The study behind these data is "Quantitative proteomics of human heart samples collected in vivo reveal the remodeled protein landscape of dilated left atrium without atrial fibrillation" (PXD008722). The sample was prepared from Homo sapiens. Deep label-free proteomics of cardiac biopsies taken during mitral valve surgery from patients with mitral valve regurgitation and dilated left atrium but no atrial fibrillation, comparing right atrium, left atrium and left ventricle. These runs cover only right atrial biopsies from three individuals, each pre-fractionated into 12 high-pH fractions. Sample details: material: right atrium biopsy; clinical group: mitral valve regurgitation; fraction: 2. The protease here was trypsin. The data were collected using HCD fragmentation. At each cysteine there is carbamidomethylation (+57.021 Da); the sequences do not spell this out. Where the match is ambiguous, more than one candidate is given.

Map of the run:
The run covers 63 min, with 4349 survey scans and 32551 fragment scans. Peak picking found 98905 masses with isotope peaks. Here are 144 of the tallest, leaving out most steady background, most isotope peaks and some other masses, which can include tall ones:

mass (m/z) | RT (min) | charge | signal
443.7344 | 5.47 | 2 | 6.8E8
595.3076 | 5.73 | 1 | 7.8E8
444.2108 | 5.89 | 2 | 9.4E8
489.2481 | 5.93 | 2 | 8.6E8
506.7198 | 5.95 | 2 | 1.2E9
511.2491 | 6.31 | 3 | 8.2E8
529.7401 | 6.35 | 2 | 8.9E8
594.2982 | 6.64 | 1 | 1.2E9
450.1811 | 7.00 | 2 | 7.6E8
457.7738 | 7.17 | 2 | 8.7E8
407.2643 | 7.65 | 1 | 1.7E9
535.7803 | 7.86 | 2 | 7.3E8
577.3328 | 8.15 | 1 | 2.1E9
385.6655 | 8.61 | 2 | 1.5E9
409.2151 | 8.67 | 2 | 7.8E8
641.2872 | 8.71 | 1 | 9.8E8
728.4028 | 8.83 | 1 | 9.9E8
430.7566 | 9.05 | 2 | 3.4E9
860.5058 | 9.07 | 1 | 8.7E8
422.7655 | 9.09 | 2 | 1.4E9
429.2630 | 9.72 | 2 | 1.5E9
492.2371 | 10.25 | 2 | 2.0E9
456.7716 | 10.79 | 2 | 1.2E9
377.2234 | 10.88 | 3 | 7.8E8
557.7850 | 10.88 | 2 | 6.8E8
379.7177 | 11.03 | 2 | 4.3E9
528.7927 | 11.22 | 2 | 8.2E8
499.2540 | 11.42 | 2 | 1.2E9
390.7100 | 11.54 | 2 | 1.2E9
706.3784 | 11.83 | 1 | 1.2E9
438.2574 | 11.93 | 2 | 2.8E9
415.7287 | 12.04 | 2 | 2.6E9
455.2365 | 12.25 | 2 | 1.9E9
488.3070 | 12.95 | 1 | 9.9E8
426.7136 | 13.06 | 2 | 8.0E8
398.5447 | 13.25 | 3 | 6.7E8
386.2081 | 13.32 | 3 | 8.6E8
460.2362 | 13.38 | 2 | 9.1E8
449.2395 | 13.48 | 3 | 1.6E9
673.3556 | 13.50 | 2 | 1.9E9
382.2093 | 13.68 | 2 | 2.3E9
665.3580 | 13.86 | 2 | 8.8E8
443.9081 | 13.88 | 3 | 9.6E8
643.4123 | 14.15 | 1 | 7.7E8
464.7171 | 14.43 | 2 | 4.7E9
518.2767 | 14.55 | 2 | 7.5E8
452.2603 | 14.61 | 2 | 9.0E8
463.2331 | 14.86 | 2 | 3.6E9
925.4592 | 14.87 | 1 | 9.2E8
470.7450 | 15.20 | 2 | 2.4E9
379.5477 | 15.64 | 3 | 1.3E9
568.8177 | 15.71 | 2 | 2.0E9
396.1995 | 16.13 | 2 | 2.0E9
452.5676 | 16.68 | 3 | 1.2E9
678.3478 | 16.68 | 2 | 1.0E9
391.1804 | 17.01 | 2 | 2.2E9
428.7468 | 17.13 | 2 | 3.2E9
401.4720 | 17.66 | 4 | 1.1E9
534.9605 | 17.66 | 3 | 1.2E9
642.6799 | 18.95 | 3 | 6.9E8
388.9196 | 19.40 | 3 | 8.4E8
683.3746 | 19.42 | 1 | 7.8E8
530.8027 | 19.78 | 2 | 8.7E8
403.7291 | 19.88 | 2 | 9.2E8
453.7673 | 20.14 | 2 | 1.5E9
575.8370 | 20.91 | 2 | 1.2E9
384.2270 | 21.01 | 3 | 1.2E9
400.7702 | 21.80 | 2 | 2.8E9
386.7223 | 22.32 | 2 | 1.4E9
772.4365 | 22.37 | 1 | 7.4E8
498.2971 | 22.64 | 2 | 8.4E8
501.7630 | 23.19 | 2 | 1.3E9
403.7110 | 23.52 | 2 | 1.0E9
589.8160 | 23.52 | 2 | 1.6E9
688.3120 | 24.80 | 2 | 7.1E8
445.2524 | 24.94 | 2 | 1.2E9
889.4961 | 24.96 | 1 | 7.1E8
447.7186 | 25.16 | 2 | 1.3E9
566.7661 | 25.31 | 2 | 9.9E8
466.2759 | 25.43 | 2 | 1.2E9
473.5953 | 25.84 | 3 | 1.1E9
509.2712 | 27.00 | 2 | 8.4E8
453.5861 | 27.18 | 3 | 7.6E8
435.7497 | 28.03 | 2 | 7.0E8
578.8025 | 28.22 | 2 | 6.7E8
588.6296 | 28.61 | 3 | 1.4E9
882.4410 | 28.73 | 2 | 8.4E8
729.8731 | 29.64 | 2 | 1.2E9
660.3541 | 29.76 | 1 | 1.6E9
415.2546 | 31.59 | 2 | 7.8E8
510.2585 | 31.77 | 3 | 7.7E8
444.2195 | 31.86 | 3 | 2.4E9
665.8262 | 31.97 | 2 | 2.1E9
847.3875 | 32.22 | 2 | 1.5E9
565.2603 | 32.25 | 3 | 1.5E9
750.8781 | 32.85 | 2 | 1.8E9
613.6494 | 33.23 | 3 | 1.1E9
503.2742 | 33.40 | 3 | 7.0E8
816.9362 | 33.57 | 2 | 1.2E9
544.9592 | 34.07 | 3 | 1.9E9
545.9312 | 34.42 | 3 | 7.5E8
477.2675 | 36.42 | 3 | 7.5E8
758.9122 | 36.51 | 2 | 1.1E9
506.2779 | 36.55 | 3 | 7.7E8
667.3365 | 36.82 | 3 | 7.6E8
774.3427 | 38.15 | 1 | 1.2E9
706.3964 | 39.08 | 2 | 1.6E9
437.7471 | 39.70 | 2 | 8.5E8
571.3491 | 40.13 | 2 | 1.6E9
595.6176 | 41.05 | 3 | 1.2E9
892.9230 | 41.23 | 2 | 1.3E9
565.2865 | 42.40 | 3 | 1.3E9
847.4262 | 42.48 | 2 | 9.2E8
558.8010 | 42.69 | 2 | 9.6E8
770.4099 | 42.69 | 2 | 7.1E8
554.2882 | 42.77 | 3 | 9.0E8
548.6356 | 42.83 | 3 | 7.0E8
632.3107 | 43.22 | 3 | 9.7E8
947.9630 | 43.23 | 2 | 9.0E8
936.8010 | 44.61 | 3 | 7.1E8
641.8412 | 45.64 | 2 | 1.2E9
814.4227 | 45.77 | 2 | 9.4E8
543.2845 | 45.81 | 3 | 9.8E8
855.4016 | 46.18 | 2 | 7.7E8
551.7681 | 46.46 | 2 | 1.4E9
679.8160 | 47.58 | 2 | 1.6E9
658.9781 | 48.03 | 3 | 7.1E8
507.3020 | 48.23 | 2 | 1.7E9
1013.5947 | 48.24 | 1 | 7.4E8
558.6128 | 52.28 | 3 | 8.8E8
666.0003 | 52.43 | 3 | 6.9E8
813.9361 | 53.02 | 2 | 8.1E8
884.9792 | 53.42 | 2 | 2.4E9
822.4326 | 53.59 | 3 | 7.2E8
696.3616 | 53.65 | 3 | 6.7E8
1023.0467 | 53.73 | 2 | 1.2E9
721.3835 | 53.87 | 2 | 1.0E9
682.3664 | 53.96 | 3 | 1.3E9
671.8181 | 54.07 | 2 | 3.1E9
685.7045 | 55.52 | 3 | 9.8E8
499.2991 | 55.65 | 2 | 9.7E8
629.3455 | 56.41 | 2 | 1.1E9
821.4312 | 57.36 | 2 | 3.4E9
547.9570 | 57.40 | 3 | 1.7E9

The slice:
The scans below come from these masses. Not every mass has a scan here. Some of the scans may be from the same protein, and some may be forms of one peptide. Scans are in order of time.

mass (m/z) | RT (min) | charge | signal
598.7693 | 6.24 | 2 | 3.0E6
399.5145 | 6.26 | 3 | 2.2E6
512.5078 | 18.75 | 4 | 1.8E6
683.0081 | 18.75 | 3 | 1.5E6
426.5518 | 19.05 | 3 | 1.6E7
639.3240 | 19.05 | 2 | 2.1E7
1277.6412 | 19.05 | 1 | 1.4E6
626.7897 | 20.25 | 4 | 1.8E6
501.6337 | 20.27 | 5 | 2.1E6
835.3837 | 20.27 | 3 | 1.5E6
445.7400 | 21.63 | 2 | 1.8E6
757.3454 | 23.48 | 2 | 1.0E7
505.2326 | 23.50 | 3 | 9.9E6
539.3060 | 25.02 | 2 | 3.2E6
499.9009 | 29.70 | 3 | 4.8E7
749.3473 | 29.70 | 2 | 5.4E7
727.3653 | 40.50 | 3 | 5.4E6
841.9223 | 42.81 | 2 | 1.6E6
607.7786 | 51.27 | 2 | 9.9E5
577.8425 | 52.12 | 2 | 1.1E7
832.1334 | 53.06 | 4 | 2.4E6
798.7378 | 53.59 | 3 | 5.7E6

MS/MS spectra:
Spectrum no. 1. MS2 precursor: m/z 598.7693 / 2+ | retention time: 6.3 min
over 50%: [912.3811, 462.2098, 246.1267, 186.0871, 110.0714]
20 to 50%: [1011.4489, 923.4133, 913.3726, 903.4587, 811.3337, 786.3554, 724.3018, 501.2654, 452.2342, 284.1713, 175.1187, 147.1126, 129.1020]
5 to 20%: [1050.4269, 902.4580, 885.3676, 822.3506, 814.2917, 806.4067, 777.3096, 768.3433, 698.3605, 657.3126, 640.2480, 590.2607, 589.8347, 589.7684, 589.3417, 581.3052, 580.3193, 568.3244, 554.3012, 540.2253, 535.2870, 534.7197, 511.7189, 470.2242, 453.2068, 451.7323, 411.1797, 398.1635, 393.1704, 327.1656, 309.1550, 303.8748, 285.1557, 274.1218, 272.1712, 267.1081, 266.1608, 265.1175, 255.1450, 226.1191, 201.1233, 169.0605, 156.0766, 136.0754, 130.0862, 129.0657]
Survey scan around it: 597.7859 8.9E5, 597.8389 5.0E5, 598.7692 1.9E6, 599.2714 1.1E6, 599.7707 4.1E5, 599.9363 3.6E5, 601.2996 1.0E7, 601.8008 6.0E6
Explained peaks: y1 +K at 147.1126, y2 +H at 284.1713, y5 +NCV at 657.3126, y6 +E at 786.3554, y7 +H at 923.4133, y7++ at 462.2098, b2 +CL at 274.1218, b3 +H at 411.1797, b4 +E at 540.2253, b6 +NC at 814.2917, b7 +V at 913.3726, b8 +H at 1050.4269, y1-H2O at 129.1020, y1-NH3 at 130.0862, y2-H2O at 266.1608, y6-H2O at 768.3433, y7-H2O++ at 453.2068, b3-H2O at 393.1704, a2 at 246.1267, a7 at 885.3676, prec-H2O++ at 589.7684, H immonium at 110.0714
Interpretation: CLHENCVHK [secure]
Source protein: 2'-5'-oligoadenylate synthase 3 (OAS3, Q9Y6K5)

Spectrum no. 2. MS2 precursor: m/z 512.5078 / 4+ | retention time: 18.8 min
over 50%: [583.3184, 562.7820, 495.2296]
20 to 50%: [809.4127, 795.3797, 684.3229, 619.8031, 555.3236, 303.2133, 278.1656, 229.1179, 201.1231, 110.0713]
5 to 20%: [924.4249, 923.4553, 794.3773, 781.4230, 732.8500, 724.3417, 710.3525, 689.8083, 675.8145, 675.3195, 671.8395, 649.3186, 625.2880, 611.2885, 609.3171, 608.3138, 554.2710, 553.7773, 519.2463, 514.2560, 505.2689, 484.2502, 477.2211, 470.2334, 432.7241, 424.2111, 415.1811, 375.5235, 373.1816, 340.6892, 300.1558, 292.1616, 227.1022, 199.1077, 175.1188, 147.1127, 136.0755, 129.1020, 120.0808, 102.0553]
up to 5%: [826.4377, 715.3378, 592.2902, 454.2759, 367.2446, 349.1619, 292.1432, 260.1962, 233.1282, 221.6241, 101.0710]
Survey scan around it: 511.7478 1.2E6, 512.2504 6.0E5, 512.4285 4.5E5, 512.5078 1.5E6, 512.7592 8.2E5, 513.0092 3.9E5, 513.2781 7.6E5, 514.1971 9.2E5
Explained peaks: y4 at 484.2502, y7++ +HSR at 432.7241, y8++ +Y at 514.2560, y9++ +P at 562.7820, y9+++ at 375.5235, y10++ +N at 619.8031, y11++ +E at 684.3229, y12++ +P at 732.8500, y16+++ at 649.3186, b3 +TDR at 373.1816, b4 +P at 470.2334, b5 +L at 583.3184, b5++ at 292.1616, b6++ +P at 340.6892, b7 +E at 809.4127, b8 +N at 923.4553, b10++ +PY at 592.2902, b14+++ at 554.2710, y6-NH3 at 710.3525, y7-NH3++ at 424.2111, y9-H2O++ at 553.7773, y10-NH3++ at 611.2885, y11-H2O++ at 675.3195, y11-NH3++ at 675.8145, y12-NH3++ at 724.3417, a5 at 555.3236, a7 at 781.4230, PE-CO internal at 199.1077, PE internal at 227.1022, RPL internal at 367.2446, E immonium at 102.0553, H immonium at 110.0713, Y immonium at 136.0755
Interpretation: TDRPLPENPYHSRPRPD [secure]
Source protein: NADH dehydrogenase [ubiquinone] 1 alpha subcomplex subunit 8 (NDUFA8, P51970)

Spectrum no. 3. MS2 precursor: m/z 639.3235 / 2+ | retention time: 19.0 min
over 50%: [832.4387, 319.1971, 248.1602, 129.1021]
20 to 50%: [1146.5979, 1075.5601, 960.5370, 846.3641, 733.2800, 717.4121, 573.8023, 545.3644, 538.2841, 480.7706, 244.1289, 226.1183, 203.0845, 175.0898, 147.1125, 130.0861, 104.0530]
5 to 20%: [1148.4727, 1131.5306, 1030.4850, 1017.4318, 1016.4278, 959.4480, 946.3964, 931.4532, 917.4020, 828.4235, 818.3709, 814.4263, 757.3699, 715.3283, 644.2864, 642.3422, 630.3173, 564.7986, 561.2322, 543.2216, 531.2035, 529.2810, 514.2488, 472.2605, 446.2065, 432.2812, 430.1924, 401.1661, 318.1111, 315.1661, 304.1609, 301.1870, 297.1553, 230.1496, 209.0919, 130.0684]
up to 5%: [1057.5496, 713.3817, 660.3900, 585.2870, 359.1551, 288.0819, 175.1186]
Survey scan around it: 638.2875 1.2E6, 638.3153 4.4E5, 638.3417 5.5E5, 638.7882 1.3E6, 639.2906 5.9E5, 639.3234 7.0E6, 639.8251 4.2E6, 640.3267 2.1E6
Explained peaks: y1 +K at 147.1125, y2 +T at 248.1602, y3 +A at 319.1971, y4 +I at 432.2812, y5 +L at 545.3644, y6 +D at 660.3900, y7 +G at 717.4121, y8 +D at 832.4387, y9 +K at 960.5370, y9++ at 480.7706, y10 +D at 1075.5601, y10++ at 538.2841, y11 +A at 1146.5979, y11++ at 573.8023, b2 +MA at 203.0845, b3 +D at 318.1111, b4 +K at 446.2065, b5 +D at 561.2322, b7 +GD at 733.2800, b8 +L at 846.3641, b9 +I at 959.4480, b10 +A at 1030.4850, b11 +T at 1131.5306, y1-H2O at 129.1021, y1-NH3 at 130.0861, y2-H2O at 230.1496, y3-H2O at 301.1870, y8-H2O at 814.4263, y9-NH3++ at 472.2605, y10-H2O at 1057.5496, y10-H2O++ at 529.2810, y11-H2O++ at 564.7986, b5-H2O at 543.2216, a2 at 175.0898, a8 at 818.3709, a9 at 931.4532, prec-H2O++ at 630.3173, DK internal at 244.1289, DGD internal at 288.0819, ADK internal at 315.1661, DKD internal at 359.1551, DGDL internal at 401.1661, ADKD internal at 430.1924, M immonium at 104.0530
Interpretation: MADKDGDLIATK [secure]
Source protein: Calumenin (CALU, O43852)

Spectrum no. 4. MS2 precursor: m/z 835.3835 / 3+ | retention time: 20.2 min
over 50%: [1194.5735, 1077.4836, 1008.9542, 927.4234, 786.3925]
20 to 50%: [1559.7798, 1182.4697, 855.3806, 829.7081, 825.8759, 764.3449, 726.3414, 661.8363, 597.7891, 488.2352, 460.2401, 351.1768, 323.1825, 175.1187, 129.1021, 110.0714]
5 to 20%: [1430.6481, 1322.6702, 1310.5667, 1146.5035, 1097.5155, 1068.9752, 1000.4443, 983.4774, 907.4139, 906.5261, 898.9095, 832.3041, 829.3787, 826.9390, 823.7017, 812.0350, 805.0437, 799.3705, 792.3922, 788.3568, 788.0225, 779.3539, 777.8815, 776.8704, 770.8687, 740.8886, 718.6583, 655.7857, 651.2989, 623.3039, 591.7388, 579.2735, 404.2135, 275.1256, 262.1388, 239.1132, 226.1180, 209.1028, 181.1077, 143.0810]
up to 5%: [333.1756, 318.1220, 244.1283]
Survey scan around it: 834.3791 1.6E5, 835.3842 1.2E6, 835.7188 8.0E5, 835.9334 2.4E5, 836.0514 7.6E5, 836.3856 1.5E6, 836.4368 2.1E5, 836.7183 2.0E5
Explained peaks: y1 +R at 175.1187, y4 +MLC at 579.2735, y5 +F at 726.3414, y6 +E at 855.3806, y7 +K at 983.4774, y8 +N at 1097.5155, y9 +P at 1194.5735, y9++ at 597.7891, y10 +K at 1322.6702, y10++ at 661.8363, y12++ +CD at 799.3705, y14++ +AQ at 898.9095, y15++ +G at 927.4234, y16++ +Y at 1008.9542, y17++ +H at 1077.4836, y18+++ +H at 764.3449, y19+++ +A at 788.0225, b2 +AA at 143.0810, b4 +AH at 351.1768, b5 +H at 488.2352, b6 +Y at 651.2989, b8 +GA at 779.3539, b9 +Q at 907.4139, b11 +CD at 1182.4697, b11++ at 591.7388, b12 +K at 1310.5667, b12++ at 655.7857, y2-NH3 at 318.1220, y16-NH3++ at 1000.4443, y17-NH3++ at 1068.9752, a4 at 323.1825, a5 at 460.2401, a6 at 623.3039, prec-H2O+++ at 829.3787, prec-NH3+++ at 829.7081, AH-CO internal at 181.1077, AH internal at 209.1028, DK internal at 244.1283, HH internal at 275.1256, H immonium at 110.0714, y19+++ isotope at 788.3568
Interpretation: AAAHHYGAQCDKPNKEFMLCR [secure]
Source protein: NADH dehydrogenase [ubiquinone] 1 alpha subcomplex subunit 8 (NDUFA8, P51970)

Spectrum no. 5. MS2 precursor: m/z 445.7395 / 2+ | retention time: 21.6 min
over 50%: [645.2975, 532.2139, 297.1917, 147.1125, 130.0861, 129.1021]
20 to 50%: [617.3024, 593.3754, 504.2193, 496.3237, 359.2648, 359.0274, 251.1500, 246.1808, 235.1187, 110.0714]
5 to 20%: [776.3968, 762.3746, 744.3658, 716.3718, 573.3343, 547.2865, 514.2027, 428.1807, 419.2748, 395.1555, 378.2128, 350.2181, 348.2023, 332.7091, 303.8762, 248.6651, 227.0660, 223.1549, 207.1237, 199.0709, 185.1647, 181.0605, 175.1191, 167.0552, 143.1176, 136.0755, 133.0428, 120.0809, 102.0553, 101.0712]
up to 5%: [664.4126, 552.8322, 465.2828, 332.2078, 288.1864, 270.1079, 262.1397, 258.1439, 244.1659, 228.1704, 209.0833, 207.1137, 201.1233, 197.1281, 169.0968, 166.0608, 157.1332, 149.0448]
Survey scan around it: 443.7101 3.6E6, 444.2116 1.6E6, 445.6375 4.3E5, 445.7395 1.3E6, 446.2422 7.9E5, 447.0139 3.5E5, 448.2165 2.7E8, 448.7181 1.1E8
Explained peaks: y1 +K at 147.1125, y2 +V at 246.1808, y3 +L at 359.2648, y4 +H at 496.3237, y4++ at 248.6651, y5 +P at 593.3754, y5++ at 297.1917, y6 +A at 664.4126, y6++ at 332.7091, b2 +[Gln->pyro-Glu]-QD at 227.0660, b4 +AP at 395.1555, b5 +H at 532.2139, b6 +L at 645.2975, b7 +V at 744.3658, y1-H2O at 129.1021, y1-NH3 at 130.0861, y2-H2O at 228.1704, b5-H2O at 514.2027, a2 at 199.0709, a3 at 270.1079, a5 at 504.2193, a6 at 617.3024, a7 at 716.3718, AP internal at 169.0968, PH-CO internal at 207.1237, HL-CO internal at 223.1549, PH internal at 235.1187, HL internal at 251.1500, PHL internal at 348.2023, HLV internal at 350.2181, Q immonium at 101.0712, H immonium at 110.0714
Interpretation: [Gln->pyro-Glu]-QDAPHLVK [secure]
Source protein: Ribosomal protein S6 kinase alpha-3 (RPS6KA3, P51812)

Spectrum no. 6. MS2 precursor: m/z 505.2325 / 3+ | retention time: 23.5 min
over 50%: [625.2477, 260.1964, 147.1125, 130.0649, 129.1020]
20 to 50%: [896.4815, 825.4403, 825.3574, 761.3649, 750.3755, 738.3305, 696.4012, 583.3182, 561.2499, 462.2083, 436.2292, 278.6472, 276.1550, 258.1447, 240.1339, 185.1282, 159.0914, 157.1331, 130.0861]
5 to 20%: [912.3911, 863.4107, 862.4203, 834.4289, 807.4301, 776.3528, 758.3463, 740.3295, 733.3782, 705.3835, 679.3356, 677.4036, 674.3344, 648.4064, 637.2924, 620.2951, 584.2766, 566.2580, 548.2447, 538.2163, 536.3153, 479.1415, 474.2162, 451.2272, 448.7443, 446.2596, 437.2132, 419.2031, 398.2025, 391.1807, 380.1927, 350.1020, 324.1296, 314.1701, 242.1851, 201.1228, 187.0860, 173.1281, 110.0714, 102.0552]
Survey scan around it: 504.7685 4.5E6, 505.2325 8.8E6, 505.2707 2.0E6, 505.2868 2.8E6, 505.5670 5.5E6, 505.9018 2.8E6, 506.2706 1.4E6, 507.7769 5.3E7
Explained peaks: y1 +K at 147.1125, y2 +E at 276.1550, y3 +D at 391.1807, y4 +M[Oxidation] at 538.2163, y5 +S at 625.2477, y6 +L at 738.3305, y7 +S at 825.3574, y8 +S at 912.3911, b2 +EK at 258.1447, b7 at 776.3528, y1-H2O at 129.1020, y1-NH3 at 130.0861, y3-H2O++ at 187.0860, y4-CH4SO at 474.2162, y5-CH4SO at 561.2499, y6-CH4SO at 674.3344, y7-CH4SO at 761.3649, b2-H2O at 240.1339, b4-H2O at 398.2025, b5-H2O at 584.2766, b7-H2O at 758.3463, a1 at 102.0552, SM[Oxidation]D internal at 350.1020, SM[Oxidation]DE internal at 479.1415, W immonium at 159.0914
Interpretation: EKASWSSLSM[Oxidation]DEK [secure]
Source protein: Cytochrome c oxidase subunit 4 isoform 1, mitochondrial (COX4I1, P13073)

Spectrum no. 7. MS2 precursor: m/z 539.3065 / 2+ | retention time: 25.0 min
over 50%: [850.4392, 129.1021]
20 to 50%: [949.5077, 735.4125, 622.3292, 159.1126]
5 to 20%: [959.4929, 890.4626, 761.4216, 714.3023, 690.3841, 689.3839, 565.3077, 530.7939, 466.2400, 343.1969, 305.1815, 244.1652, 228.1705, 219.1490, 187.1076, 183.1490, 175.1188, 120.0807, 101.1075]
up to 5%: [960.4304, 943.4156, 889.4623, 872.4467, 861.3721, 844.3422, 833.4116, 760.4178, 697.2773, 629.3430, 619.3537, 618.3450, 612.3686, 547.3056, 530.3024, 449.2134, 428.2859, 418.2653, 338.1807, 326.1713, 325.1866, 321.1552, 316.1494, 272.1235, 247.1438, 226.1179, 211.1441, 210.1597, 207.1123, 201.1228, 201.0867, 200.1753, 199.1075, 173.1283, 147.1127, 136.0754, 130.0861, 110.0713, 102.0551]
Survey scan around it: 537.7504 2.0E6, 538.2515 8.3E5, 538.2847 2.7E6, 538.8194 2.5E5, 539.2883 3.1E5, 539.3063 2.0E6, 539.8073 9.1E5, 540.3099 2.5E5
Explained peaks: y1 +R at 175.1188, y2 +Y at 338.1807, y4 +GA at 466.2400, y5 +V at 565.3077, y6 +G at 622.3292, y7 +L at 735.4125, y8 +N[Deamidated] at 850.4392, y9 +V at 949.5077, b2 +KV at 228.1705, b3 +N[Deamidated] at 343.1969, b6 +LGV at 612.3686, y2-NH3 at 321.1552, y4-NH3 at 449.2134, y8-NH3 at 833.4116, b2-H2O at 210.1597, b2-NH3 at 211.1441, b3-H2O at 325.1866, b3-NH3 at 326.1713, a1 at 101.1075, a2 at 200.1753, prec-H2O++ at 530.3024, prec-NH3++ at 530.7939, Y immonium at 136.0754
Interpretation: KVN[Deamidated]LGVGAYR [secure]
Source protein: Aspartate aminotransferase, cytoplasmic (GOT1, P17174)

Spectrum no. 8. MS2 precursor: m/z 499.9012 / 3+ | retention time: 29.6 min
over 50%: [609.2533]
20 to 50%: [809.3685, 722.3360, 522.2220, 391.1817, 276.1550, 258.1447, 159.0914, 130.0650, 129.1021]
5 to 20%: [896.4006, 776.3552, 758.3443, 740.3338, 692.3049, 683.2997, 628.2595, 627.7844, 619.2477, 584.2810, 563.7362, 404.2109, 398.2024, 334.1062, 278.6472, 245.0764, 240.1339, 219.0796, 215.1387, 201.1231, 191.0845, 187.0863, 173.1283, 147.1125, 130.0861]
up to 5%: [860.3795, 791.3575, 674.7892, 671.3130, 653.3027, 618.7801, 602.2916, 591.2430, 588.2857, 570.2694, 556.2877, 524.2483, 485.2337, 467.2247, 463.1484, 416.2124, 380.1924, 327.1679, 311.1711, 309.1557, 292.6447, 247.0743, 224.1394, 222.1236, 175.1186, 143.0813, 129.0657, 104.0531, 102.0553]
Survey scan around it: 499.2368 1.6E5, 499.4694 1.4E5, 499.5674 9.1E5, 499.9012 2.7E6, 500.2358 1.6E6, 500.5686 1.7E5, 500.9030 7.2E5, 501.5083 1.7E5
Compared with scan 6, this peptide measures about 15.99 Da lighter. The peaks in common include scan 6's b2, b7, y1, y2 and y3. Moved by the same mass: that scan's y4 to 522.2220, y5 to 609.2533, y6 to 722.3360, y7 to 809.3685, y8 to 896.4006.
Explained peaks: y1 +K at 147.1125, y2 +E at 276.1550, y3 +D at 391.1817, y4 +M at 522.2220, y5 +S at 609.2533, y6 +L at 722.3360, y7 +S at 809.3685, y8 +S at 896.4006, b2 +EK at 258.1447, b4 +AS at 416.2124, b5 +W at 602.2916, b7 +SS at 776.3552, y1-H2O at 129.1021, y1-NH3 at 130.0861, y3-H2O++ at 187.0863, y5-H2O at 591.2430, y7-H2O at 791.3575, b2-H2O at 240.1339, b3-H2O at 311.1711, b4-H2O at 398.2024, b5-H2O at 584.2810, b5-H2O++ at 292.6447, b6-H2O at 671.3130, b7-H2O at 758.3443, a1 at 102.0553, SL-CO internal at 173.1283, SM-CO internal at 191.0845, SL internal at 201.1231, SM internal at 219.0796, DE internal at 245.0764, MD internal at 247.0743, SMD internal at 334.1062, SMDE internal at 463.1484, M immonium at 104.0531, W immonium at 159.0914
Interpretation: EKASWSSLSMDEK [secure]
Source protein: Cytochrome c oxidase subunit 4 isoform 1, mitochondrial (COX4I1, P13073)

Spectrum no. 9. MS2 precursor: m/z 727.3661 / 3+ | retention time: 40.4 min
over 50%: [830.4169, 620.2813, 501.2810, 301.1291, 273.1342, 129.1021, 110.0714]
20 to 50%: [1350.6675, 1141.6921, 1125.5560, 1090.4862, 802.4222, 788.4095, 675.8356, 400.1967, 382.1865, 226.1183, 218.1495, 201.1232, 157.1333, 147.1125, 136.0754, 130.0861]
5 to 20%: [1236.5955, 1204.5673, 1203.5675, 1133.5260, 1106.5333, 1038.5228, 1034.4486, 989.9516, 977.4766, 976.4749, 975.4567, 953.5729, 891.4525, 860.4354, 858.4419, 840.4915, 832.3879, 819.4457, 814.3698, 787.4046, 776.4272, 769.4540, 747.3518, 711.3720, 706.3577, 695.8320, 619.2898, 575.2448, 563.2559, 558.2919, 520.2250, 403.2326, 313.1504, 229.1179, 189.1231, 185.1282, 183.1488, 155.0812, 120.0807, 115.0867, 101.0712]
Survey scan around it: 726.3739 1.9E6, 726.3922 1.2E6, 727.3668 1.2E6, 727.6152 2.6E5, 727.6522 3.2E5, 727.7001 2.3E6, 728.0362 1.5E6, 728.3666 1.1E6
Explained peaks: y1 +K at 147.1125, y2 +A at 218.1495, y6 at 776.4272, y7 +D at 891.4525, y8 +F at 1038.5228, y9 +S at 1125.5560, y11 +PQ at 1350.6675, y11++ at 675.8356, b2 +HY at 301.1291, b3 +V at 400.1967, b4 +Y at 563.2559, b5 +G at 620.2813, b7 +PL at 830.4169, y1-H2O at 129.1021, y1-NH3 at 130.0861, y2-NH3 at 201.1232, y4-H2O at 501.2810, y10-NH3 at 1236.5955, b3-H2O at 382.1865, a2 at 273.1342, a7 at 802.4222, GP internal at 155.0812, PQ internal at 226.1183, PQS internal at 313.1504, DKEW[Oxidation] internal at 575.2448, Q immonium at 101.0712, H immonium at 110.0714, F immonium at 120.0807, Y immonium at 136.0754
Interpretation: HYVYGPLPQSFDKEW[Oxidation]VAK [favoured]
Source protein: Cytochrome c oxidase subunit 4 isoform 1, mitochondrial (COX4I1, P13073), if the peptide is right

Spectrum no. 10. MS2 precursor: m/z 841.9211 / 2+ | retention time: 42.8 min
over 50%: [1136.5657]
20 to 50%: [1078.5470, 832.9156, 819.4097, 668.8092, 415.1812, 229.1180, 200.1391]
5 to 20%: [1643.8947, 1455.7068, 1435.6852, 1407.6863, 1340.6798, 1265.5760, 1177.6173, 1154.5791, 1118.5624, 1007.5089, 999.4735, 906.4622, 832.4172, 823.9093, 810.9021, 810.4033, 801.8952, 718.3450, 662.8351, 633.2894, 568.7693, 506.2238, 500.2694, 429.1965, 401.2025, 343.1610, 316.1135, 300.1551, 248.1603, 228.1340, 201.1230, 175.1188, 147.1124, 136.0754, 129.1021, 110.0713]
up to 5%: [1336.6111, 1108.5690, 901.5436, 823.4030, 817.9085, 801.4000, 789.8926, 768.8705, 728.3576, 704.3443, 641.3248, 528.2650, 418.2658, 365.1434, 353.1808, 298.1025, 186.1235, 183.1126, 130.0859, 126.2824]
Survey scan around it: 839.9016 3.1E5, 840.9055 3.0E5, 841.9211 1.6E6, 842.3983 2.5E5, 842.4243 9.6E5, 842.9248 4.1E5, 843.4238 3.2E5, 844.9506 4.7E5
Explained peaks: no assignments
Interpretation: unknown

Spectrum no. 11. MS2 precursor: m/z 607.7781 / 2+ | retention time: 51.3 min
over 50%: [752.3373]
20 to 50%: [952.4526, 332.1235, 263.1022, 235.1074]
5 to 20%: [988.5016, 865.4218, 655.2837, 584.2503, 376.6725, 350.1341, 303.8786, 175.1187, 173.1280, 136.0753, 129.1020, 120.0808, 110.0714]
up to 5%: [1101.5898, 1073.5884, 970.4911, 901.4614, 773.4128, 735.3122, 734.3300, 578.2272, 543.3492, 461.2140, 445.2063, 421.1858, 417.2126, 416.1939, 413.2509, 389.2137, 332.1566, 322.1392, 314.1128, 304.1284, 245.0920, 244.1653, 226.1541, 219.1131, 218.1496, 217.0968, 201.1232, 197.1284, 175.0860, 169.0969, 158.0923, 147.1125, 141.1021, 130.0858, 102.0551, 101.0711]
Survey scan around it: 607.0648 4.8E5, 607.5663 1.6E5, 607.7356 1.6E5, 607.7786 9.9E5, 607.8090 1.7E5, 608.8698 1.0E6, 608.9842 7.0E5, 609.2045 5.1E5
Explained peaks: y1 +R at 175.1187, y3 +MD at 421.1858, y4 +Y at 584.2503, y5 +A at 655.2837, y6 +P at 752.3373, y6++ at 376.6725, y7 +L at 865.4218, y8 +S at 952.4526, b2 +DF at 263.1022, b3 +S at 350.1341, y1-NH3 at 158.0923, y6-H2O at 734.3300, y6-NH3 at 735.3122, b2-H2O at 245.0920, b3-H2O at 332.1235, b4-H2O at 445.2063, a2 at 235.1074, a3 at 322.1392, PA-CO internal at 141.1021, PA internal at 169.0969, SL-CO internal at 173.1280, SL internal at 201.1232, PAYMD internal at 578.2272, F immonium at 120.0808, Y immonium at 136.0753
Interpretation: DFSLPAYMDR [secure]
Source protein: Cytochrome c oxidase subunit 4 isoform 1, mitochondrial (COX4I1, P13073)

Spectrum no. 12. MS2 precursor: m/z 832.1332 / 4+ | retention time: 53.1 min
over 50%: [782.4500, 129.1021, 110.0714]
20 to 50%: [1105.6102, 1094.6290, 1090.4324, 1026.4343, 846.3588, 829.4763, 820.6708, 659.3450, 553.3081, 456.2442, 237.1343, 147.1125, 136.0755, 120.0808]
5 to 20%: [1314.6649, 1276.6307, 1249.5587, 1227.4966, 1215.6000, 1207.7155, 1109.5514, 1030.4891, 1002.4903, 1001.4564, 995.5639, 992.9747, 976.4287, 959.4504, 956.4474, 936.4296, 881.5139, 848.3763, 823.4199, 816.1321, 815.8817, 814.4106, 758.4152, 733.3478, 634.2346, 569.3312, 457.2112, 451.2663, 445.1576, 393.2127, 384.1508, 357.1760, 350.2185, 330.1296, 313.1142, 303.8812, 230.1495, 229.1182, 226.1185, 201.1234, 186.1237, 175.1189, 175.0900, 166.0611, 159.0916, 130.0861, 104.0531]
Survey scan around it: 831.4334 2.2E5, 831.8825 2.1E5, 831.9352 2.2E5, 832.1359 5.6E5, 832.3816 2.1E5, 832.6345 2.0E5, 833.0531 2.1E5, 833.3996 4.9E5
Explained peaks: y1 +K at 147.1125, y3 +YM[Oxidation] at 457.2112, y8 at 1090.4324, y9 +H at 1227.4966, b8 at 846.3588, b9 +I at 959.4504, b10 +A at 1030.4891, b25+++ at 956.4474, y1-H2O at 129.1021, y1-NH3 at 130.0861, y2-CH4SO at 230.1495, y3-CH4SO at 393.2127, y8-CH4SO at 1026.4343, a2 at 175.0900, a10 at 1002.4903, PEEYD internal at 634.2346, M immonium at 104.0531, H immonium at 110.0714, F immonium at 120.0808, Y immonium at 136.0755
Interpretation: MADKDGDLIATKEEFTAFLHPEEYDYM[Oxidation]K isolated at M+2 [probable]
Source protein: Calumenin (CALU, O43852)

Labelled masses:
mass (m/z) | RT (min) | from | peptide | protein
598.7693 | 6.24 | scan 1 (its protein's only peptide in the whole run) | CLHENCVHK | OAS3 (rests on one peptide)
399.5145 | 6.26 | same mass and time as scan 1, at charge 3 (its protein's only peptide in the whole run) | CLHENCVHK | OAS3 (rests on one peptide)
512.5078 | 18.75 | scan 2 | TDRPLPENPYHSRPRPD | NDUFA8
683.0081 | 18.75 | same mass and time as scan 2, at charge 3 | TDRPLPENPYHSRPRPD | NDUFA8
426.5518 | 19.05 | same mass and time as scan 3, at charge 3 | MADKDGDLIATK | CALU
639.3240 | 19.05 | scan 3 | MADKDGDLIATK | CALU
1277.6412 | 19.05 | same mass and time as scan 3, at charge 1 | MADKDGDLIATK | CALU
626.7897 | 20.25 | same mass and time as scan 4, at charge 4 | AAAHHYGAQCDKPNKEFMLCR | NDUFA8
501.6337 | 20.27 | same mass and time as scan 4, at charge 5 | AAAHHYGAQCDKPNKEFMLCR | NDUFA8
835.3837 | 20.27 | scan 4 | AAAHHYGAQCDKPNKEFMLCR | NDUFA8
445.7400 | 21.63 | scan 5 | [Gln->pyro-Glu]-QDAPHLVK | RPS6KA3
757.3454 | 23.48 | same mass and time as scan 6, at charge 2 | EKASWSSLSM[Oxidation]DEK | COX4I1
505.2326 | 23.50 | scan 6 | EKASWSSLSM[Oxidation]DEK | COX4I1
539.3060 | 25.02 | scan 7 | KVN[Deamidated]LGVGAYR | GOT1
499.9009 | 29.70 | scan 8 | EKASWSSLSMDEK | COX4I1
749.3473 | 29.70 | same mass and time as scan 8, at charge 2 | EKASWSSLSMDEK | COX4I1
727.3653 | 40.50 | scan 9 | HYVYGPLPQSFDKEW[Oxidation]VAK (uncertain) | COX4I1, if the peptide is right
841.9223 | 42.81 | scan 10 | no label | -
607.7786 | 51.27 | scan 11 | DFSLPAYMDR | COX4I1
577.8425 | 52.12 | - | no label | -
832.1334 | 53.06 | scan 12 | MADKDGDLIATKEEFTAFLHPEEYDYM[Oxidation]K isolated at M+2 | CALU
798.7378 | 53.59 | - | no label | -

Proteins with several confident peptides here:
- Scans 2 and 4: 2 peptides of NADH dehydrogenase [ubiquinone] 1 alpha subcomplex subunit 8 (NDUFA8, P51970). These scans cover residues 27-47 and 133-149 of its 172 residues.
- Scans 3 and 12: 2 peptides of Calumenin (CALU, O43852). These scans cover residues 162-189 of its 315 residues.
- Scans 6, 8 and 11: 2 peptides of Cytochrome c oxidase subunit 4 isoform 1, mitochondrial (COX4I1, P13073). These scans cover residues 32-41 and 66-78 of its 169 residues. Scan 9 may belong here too.